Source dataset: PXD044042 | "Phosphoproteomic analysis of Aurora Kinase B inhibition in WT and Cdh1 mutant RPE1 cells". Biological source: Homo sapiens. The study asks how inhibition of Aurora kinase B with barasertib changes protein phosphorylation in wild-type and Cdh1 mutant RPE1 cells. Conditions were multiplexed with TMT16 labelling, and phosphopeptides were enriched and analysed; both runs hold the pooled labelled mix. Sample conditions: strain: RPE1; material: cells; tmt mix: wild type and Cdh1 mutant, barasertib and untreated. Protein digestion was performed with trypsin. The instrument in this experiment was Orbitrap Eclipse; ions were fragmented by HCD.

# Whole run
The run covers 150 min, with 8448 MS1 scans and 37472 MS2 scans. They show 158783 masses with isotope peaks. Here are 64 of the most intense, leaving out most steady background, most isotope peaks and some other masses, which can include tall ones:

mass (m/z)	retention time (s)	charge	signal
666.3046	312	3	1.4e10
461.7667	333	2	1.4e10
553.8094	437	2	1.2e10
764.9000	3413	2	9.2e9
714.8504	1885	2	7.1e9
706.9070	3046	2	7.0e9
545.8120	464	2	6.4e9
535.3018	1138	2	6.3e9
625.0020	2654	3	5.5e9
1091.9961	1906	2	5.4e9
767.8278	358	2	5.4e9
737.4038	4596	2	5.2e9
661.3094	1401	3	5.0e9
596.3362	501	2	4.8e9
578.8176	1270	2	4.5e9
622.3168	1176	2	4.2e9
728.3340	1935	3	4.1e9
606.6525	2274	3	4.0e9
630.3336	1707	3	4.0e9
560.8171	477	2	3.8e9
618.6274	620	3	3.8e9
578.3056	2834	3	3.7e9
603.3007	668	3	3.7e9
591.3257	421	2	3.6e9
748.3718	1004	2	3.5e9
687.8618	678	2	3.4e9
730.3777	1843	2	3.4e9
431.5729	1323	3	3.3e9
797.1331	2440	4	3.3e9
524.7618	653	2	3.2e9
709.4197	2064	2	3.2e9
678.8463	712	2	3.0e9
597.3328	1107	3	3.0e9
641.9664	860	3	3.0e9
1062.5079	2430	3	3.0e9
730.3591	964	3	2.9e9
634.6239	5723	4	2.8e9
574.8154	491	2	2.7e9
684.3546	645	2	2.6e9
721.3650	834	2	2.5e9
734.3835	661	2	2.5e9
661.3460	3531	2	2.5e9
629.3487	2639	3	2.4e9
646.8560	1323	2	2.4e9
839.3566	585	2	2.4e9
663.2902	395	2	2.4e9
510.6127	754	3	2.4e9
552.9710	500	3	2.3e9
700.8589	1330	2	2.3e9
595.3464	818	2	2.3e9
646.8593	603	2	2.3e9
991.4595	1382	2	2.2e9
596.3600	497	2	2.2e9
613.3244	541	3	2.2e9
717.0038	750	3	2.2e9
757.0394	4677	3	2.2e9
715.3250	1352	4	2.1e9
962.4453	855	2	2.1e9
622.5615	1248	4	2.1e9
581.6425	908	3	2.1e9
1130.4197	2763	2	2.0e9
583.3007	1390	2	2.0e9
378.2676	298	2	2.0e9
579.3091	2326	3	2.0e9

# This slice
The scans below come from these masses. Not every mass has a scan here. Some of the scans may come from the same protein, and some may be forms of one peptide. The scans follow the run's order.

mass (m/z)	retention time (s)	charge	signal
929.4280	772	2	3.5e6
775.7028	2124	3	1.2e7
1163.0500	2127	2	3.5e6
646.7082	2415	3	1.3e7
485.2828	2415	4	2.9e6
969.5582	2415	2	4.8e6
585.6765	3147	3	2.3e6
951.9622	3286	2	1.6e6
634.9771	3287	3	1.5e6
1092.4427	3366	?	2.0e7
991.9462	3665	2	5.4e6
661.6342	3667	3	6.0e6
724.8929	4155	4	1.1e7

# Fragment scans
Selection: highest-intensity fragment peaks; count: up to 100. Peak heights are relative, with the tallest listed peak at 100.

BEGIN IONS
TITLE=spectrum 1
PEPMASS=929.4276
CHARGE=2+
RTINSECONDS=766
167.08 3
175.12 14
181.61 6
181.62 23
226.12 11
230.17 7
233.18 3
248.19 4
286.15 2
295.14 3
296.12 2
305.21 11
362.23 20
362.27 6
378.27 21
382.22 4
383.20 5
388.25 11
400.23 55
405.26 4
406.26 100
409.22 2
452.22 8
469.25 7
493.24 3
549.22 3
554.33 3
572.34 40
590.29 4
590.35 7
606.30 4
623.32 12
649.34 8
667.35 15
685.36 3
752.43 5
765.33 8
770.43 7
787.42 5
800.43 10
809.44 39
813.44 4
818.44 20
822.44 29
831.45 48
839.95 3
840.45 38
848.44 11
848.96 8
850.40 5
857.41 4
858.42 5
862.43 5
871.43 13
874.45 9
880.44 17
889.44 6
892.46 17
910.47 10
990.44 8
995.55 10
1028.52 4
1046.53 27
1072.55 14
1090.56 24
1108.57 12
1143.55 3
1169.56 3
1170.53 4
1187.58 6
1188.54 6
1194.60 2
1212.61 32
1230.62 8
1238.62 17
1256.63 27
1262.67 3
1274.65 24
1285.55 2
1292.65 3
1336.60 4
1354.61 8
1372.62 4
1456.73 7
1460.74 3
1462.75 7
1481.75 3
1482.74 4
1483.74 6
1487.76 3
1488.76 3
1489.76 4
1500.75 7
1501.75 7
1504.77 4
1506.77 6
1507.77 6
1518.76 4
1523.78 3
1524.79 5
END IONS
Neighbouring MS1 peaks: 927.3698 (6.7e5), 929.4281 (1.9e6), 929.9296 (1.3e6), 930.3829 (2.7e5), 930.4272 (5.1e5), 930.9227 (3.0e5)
Candidates, best first:
1) [TMTpro]-TPS[Phospho]PTPQPTS[Phospho]PQR, probability 70%
2) [TMTpro]-T[Phospho]PSPTPQPTS[Phospho]PQR, probability 25%
Annotation (best match): 175.12: y1 +R | 400.23: y3 +PQ | 765.33: y6 +PTS[Phospho] | 990.44: y8 +PQ | 1188.54: y10 +PT | 406.26: b1 +[TMTpro]-T | 286.15: y2-NH3 | 382.22: y3-H2O | 383.20: y3-NH3 | 469.25: y4-H3PO4 | 549.22: y4-H2O | 667.35: y6-H3PO4 | 892.46: y8-H3PO4 | 1090.56: y10-H3PO4 | 1170.53: y10-H2O | 1354.61: y12-H3PO4 | 572.34: b3-H3PO4 | 770.43: b5-H3PO4 | 850.40: b5-H2O | 995.55: b7-H3PO4 | 378.27: a1 | 880.44: p-H3PO4++ | 305.21: cleaved tag

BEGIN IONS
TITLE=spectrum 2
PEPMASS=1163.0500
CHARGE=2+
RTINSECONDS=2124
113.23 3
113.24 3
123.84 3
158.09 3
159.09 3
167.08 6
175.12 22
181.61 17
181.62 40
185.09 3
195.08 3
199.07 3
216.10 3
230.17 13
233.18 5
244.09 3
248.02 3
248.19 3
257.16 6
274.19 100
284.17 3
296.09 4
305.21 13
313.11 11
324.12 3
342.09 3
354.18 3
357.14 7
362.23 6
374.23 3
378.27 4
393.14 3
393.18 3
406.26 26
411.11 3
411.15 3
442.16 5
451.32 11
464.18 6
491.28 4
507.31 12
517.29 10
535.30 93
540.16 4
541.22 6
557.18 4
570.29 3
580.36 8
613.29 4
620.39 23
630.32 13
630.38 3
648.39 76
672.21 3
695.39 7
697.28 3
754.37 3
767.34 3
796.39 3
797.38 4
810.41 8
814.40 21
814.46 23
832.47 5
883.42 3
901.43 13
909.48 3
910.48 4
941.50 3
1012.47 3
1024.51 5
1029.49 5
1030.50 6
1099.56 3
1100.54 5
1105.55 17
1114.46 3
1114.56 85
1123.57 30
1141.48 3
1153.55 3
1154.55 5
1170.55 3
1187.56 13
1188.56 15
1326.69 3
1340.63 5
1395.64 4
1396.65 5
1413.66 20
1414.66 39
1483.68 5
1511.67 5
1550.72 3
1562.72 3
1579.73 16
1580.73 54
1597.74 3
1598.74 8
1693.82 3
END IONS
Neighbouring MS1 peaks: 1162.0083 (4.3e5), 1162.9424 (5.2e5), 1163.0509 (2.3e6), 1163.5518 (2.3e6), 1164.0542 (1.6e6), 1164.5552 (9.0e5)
Candidates, best first:
1) [TMTpro]-TELPS[Phospho]PESAQSPSPSGDVR, probability 99%
Annotation: 175.12: y1 +R | 274.19: y2 +V | 630.32: y6 | 814.40: y8 +PS | 901.43: y9 +S | 1029.49: y10 +Q | 1100.54: y11 +A | 1187.56: y12 +S | 1413.66: y14 +PE | 406.26: b1 +[TMTpro]-T | 535.30: b2 +E | 648.39: b3 +L | 158.09: y1-NH3 | 257.16: y2-NH3 | 613.29: y6-NH3 | 796.39: y8-H2O | 883.42: y9-H2O | 1012.47: y10-NH3 | 1395.64: y14-H2O | 1579.73: y16-H3PO4 | 517.29: b2-H2O | 630.38: b3-H2O | 814.46: b5-H3PO4 | 1326.69: b10-H3PO4 | 378.27: a1 | 507.31: a2 | 620.39: a3 | 167.08: internal-SP-H2O | 185.09: internal-SP | 216.10: internal-QS | 357.14: internal-PSGD | 541.22: internal-PSPSGD | 305.21: cleaved tag | 1030.50: y10 isotope | 1188.56: y12 isotope | 1396.65: y14-H2O isotope

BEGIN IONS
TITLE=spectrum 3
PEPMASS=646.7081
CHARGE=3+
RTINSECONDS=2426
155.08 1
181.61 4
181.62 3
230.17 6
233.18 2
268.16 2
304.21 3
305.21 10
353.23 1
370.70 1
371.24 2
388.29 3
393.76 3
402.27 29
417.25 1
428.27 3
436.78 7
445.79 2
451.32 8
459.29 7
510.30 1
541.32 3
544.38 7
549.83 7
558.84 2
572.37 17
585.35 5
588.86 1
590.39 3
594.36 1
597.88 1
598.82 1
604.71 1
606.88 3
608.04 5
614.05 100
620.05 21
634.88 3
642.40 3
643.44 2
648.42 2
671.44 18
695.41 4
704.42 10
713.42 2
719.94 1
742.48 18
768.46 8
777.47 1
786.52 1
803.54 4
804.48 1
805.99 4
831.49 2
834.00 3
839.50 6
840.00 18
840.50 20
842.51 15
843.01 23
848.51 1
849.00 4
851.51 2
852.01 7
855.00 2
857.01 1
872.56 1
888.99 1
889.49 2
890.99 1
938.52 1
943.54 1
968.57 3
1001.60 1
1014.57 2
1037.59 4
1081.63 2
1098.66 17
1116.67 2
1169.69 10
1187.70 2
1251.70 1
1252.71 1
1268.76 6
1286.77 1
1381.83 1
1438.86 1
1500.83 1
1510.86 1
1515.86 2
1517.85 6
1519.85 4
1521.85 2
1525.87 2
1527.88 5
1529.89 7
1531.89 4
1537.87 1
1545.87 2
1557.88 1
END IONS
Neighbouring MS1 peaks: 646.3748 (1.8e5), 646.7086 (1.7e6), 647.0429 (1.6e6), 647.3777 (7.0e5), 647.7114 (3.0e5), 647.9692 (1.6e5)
Candidates, best first:
1) [TMTpro]-PGLVAPES[Phospho]PVRK[TMTpro], probability 99%
Annotation: 451.32: y1 +K[TMTpro] | 304.21: y2++ +R | 803.54: y4 +PV | 598.82: y7++ +PES[Phospho] | 459.29: b2 +[TMTpro]-PG | 572.37: b3 +L | 671.44: b4 +V | 742.48: b5 +A | 968.57: b7 +PE | 590.39: y2-NH3 | 786.52: y4-NH3 | 393.76: y4-NH3++ | 872.56: y5-H3PO4 | 436.78: y5-H3PO4++ | 1001.60: y6-H3PO4 | 1098.66: y7-H3PO4 | 549.83: y7-H3PO4++ | 1169.69: y8-H3PO4 | 585.35: y8-H3PO4++ | 1268.76: y9-H3PO4 | 634.88: y9-H3PO4++ | 1438.86: y11-H3PO4 | 719.94: y11-H3PO4++ | 1037.59: b8-H3PO4 | 695.41: b11-H3PO4++ | 544.38: a3 | 643.44: a4 | 614.05: p-H3PO4+++ | 268.16: internal-VAP | 353.23: internal-PVR | 305.21: cleaved tag

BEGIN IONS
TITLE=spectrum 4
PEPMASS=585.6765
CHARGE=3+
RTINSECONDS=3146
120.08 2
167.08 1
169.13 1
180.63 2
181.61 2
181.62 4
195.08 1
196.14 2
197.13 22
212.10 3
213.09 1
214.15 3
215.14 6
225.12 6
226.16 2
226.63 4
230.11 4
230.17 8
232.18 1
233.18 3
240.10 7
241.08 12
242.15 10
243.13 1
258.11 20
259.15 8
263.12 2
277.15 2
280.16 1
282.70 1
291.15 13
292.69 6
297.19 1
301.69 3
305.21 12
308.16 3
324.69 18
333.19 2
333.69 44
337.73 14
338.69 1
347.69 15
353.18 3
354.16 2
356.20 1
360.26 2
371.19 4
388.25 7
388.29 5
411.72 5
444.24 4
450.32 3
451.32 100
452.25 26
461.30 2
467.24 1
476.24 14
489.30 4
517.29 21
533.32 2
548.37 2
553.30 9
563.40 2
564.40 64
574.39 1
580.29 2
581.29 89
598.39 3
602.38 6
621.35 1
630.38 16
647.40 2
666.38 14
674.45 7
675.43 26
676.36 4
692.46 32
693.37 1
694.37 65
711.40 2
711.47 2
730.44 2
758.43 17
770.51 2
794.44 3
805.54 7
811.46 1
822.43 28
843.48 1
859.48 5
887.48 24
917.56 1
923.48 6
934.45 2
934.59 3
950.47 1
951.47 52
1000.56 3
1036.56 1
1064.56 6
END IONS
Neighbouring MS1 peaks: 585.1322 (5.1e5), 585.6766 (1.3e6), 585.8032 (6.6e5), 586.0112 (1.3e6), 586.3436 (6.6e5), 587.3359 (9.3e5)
Candidates, best first: no confident match

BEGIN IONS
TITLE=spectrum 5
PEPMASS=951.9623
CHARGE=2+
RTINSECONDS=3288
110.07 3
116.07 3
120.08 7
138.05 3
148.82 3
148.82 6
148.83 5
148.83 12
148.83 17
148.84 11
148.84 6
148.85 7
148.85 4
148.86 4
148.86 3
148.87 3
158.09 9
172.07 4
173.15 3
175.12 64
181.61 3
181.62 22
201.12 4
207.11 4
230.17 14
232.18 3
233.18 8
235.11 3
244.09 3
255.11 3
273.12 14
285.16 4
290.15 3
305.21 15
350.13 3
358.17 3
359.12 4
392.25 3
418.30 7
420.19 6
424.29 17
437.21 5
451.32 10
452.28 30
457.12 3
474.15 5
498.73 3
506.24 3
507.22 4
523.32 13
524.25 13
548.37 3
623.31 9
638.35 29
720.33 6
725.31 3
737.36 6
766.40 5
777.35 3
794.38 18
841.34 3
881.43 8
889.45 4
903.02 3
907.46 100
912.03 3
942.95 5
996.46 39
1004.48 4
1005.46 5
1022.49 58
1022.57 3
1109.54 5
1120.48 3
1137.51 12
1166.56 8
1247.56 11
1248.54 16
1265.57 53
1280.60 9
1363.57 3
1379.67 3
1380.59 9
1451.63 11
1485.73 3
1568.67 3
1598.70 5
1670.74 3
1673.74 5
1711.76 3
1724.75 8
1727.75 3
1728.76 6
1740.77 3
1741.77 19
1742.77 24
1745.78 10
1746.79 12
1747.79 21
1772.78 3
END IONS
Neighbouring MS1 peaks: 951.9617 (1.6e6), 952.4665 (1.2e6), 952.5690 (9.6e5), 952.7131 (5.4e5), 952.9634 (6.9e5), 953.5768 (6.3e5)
Candidates, best first:
1) [TMTpro]-FADQDDIGNVSFDR, probability 99%
Annotation: 175.12: y1 +R | 290.15: y2 +D | 437.21: y3 +F | 524.25: y4 +S | 623.31: y5 +V | 737.36: y6 +N | 794.38: y7 +G | 907.46: y8 +I | 1022.49: y9 +D | 1137.51: y10 +D | 1265.57: y11 +Q | 1380.59: y12 +D | 1451.63: y13 +A | 452.28: b1 +[TMTpro]-F | 523.32: b2 +A | 638.35: b3 +D | 766.40: b4 +Q | 881.43: b5 +D | 996.46: b6 +D | 1109.54: b7 +I | 1166.56: b8 +G | 1280.60: b9 +N | 1379.67: b10 +V | 158.09: y1-NH3 | 273.12: y2-NH3 | 420.19: y3-NH3 | 506.24: y4-H2O | 507.22: y4-NH3 | 720.33: y6-NH3 | 777.35: y7-NH3 | 889.45: y8-H2O | 1004.48: y9-H2O | 1005.46: y9-NH3 | 1120.48: y10-NH3 | 1247.56: y11-H2O | 1248.54: y11-NH3 | 1363.57: y12-NH3 | 1711.76: b13-NH3 | 424.29: a1 | 942.95: p-H2O++ | 172.07: internal-GN | 207.11: internal-SF-CO | 235.11: internal-SF | 244.09: internal-DQ | 285.16: internal-IGN | 350.13: internal-SFD | 358.17: internal-GNVS | 359.12: internal-DQD | 474.15: internal-DQDD | 120.08: imm. F | 305.21: cleaved tag

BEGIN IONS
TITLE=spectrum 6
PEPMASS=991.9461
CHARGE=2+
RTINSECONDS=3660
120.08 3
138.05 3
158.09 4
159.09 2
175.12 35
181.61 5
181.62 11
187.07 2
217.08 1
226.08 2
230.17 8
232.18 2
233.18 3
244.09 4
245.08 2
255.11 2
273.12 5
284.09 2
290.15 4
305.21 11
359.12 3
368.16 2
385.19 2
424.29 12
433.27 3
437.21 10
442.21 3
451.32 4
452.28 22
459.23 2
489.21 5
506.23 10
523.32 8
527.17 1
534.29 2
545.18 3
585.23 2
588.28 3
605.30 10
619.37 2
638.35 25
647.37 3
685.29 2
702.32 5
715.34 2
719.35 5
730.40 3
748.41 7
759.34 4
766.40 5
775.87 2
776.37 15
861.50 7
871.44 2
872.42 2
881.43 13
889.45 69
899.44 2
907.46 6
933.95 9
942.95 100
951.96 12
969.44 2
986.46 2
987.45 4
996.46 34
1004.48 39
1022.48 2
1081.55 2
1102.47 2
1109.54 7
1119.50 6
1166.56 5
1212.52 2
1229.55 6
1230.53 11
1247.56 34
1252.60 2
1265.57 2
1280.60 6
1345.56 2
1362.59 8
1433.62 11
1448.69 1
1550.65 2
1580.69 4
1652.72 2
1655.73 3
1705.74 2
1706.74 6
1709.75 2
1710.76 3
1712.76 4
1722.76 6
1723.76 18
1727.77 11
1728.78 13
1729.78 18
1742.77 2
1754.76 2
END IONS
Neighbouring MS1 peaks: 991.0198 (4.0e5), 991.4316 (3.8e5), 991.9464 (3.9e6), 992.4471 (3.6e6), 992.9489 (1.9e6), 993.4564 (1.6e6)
Against scan 5, the neutral mass is about 79.97 Da heavier. The peaks in common include scan 5's b5, b6, b7, b8, b9, y1, y2 and y3.
Candidates, best first:
1) [TMTpro]-FADQDDIGNVS[Phospho]FDR, probability 99%
Annotation: 175.12: y1 +R | 290.15: y2 +D | 437.21: y3 +F | 452.28: b1 +[TMTpro]-F | 523.32: b2 +A | 638.35: b3 +D | 766.40: b4 +Q | 881.43: b5 +D | 996.46: b6 +D | 1109.54: b7 +I | 1166.56: b8 +G | 1280.60: b9 +N | 158.09: y1-NH3 | 273.12: y2-NH3 | 506.23: y4-H3PO4 | 605.30: y5-H3PO4 | 719.35: y6-H3PO4 | 776.37: y7-H3PO4 | 889.45: y8-H3PO4 | 1004.48: y9-H3PO4 | 1119.50: y10-H3PO4 | 1247.56: y11-H3PO4 | 1362.59: y12-H3PO4 | 1433.62: y13-H3PO4 | 1448.69: b11-H3PO4 | 424.29: a1 | 1081.55: a7 | 1252.60: a9 | 942.95: p-H3PO4++ | 187.07: internal-AD | 244.09: internal-DQ | 359.12: internal-DQD | 120.08: imm. F | 305.21: cleaved tag

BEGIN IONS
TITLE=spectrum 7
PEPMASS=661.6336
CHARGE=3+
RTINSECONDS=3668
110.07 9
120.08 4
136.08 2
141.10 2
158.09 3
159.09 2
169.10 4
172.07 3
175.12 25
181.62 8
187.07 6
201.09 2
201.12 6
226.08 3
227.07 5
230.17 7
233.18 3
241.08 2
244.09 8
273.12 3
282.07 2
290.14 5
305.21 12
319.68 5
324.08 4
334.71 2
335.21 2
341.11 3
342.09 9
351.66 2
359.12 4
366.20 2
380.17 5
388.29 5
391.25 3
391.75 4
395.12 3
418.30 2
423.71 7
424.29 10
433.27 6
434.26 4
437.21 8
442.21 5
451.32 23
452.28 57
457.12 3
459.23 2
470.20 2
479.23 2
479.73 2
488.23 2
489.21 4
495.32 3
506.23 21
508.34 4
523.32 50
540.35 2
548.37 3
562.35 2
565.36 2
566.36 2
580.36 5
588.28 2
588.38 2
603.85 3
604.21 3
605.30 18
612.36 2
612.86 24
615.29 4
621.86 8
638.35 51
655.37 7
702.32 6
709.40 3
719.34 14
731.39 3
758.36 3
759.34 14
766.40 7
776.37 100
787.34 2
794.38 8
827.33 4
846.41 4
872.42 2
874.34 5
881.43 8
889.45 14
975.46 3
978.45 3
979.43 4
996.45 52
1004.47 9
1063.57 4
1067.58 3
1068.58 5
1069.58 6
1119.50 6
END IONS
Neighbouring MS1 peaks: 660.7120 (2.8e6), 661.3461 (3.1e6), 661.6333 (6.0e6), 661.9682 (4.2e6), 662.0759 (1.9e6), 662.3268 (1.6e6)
The same neutral mass as scan 6, in a different charge state and at about the same time. Shared peaks include that scan's b2, b3, b4, b5, b6, y1, y2 and y3.
Candidates, best first:
1) [TMTpro]-FADQDDIGNVS[Phospho]FDR, probability 99%
Annotation: 175.12: y1 +R | 290.14: y2 +D | 437.21: y3 +F | 604.21: y4 +S[Phospho] | 874.34: y7 +GNV | 452.28: b1 +[TMTpro]-F | 523.32: b2 +A | 638.35: b3 +D | 766.40: b4 +Q | 881.43: b5 +D | 996.45: b6 +D | 158.09: y1-NH3 | 273.12: y2-NH3 | 506.23: y4-H3PO4 | 605.30: y5-H3PO4 | 719.34: y6-H3PO4 | 776.37: y7-H3PO4 | 889.45: y8-H3PO4 | 1004.47: y9-H3PO4 | 1119.50: y10-H3PO4 | 978.45: b6-H2O | 979.43: b6-NH3 | 424.29: a1 | 495.32: a2 | 172.07: internal-GN | 187.07: internal-AD | 244.09: internal-DQ | 359.12: internal-DQD | 120.08: imm. F | 305.21: cleaved tag

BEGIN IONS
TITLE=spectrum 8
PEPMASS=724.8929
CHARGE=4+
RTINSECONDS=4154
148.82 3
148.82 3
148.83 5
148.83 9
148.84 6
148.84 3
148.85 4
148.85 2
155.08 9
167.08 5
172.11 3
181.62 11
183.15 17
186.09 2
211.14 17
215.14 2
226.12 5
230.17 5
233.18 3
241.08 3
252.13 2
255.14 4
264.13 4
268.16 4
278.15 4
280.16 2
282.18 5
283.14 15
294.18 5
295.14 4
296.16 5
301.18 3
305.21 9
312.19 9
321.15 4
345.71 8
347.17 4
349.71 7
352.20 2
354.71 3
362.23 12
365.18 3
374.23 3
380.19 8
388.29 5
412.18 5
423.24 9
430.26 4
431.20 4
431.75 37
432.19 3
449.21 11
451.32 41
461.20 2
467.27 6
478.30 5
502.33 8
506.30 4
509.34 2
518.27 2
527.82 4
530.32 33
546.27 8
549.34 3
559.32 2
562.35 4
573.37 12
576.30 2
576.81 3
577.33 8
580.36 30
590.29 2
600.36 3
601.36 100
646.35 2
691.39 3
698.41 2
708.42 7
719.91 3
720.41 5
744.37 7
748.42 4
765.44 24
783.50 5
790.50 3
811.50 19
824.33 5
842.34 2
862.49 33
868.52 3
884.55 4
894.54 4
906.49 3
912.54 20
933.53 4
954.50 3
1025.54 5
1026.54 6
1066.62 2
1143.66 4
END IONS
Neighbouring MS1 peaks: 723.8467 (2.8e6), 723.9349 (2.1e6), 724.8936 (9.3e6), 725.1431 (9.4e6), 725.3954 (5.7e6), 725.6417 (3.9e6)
Candidates, best first:
1) [TMTpro]-GPAAPLTPGPQS[Phospho]PPTPLAPGQEK[TMTpro], probability 90%
2) [TMTpro]-GPAAPLTPGPQSPPT[Phospho]PLAPGQEK[TMTpro], probability 10%
Annotation (best match): 451.32: y1 +K[TMTpro] | 580.36: y2 +E | 708.42: y3 +Q | 354.71: y3++ | 765.44: y4 +G | 862.49: y5 +P | 431.75: y5++ | 933.53: y6 +A | 467.27: y6++ | 1143.66: y8 +PL | 719.91: y11++ +PPT | 362.23: b1 +[TMTpro]-G | 530.32: b3 +PA | 601.36: b4 +A | 698.41: b5 +P | 811.50: b6 +L | 912.54: b7 +T | 1066.62: b9 +PG | 562.35: y2-H2O | 691.39: y3-NH3 | 345.71: y3-H2O++ | 748.42: y4-NH3 | 423.24: y5-NH3++ | 894.54: b7-H2O | 502.33: a3 | 573.37: a4 | 783.50: a6 | 884.55: a7 | 155.08: internal-PG | 183.15: internal-PL-CO | 186.09: internal-GQ | 211.14: internal-PL | 215.14: internal-LT | 226.12: internal-PQ | 252.13: internal-PGP | 278.15: internal-PPT-H2O | 282.18: internal-APL | 283.14: internal-GPQ | 294.18: internal-PLT-H2O | 296.16: internal-PPT | 312.19: internal-PLT | 380.19: internal-PGPQ | 412.18: internal-PGQE | 506.30: internal-PPTPL | 577.33: internal-PPTPLA | 305.21: cleaved tag | 720.41: y11++ isotope

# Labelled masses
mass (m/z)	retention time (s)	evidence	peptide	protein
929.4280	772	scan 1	[TMTpro]-TPS[Phospho]PTPQPTS[Phospho]PQR (site uncertain)	MAST4
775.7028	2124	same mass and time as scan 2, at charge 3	[TMTpro]-TELPS[Phospho]PESAQSPSPSGDVR	MAST4
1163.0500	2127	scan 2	[TMTpro]-TELPS[Phospho]PESAQSPSPSGDVR	MAST4
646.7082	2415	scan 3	[TMTpro]-PGLVAPES[Phospho]PVRK[TMTpro]	MAST4
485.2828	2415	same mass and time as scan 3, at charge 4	[TMTpro]-PGLVAPES[Phospho]PVRK[TMTpro]	MAST4
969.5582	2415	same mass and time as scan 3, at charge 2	[TMTpro]-PGLVAPES[Phospho]PVRK[TMTpro]	MAST4
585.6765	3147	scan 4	not assigned	-
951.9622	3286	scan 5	[TMTpro]-FADQDDIGNVSFDR	PPP6R3
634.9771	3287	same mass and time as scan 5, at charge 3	[TMTpro]-FADQDDIGNVSFDR	PPP6R3
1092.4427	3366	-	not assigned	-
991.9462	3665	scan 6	[TMTpro]-FADQDDIGNVS[Phospho]FDR	PPP6R3
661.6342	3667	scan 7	[TMTpro]-FADQDDIGNVS[Phospho]FDR	PPP6R3
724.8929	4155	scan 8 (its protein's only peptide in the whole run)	[TMTpro]-GPAAPLTPGPQS[Phospho]PPTPLAPGQEK[TMTpro] (site uncertain)	DEAF1 (rests on one peptide)

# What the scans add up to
- Scans 1, 2 and 3: 3 peptides of Microtubule-associated serine/threonine-protein kinase 4 (MAST4, O15021). These scans cover residues 1382-1394, 1772-1783 and 1818-1836 of its 2623 residues.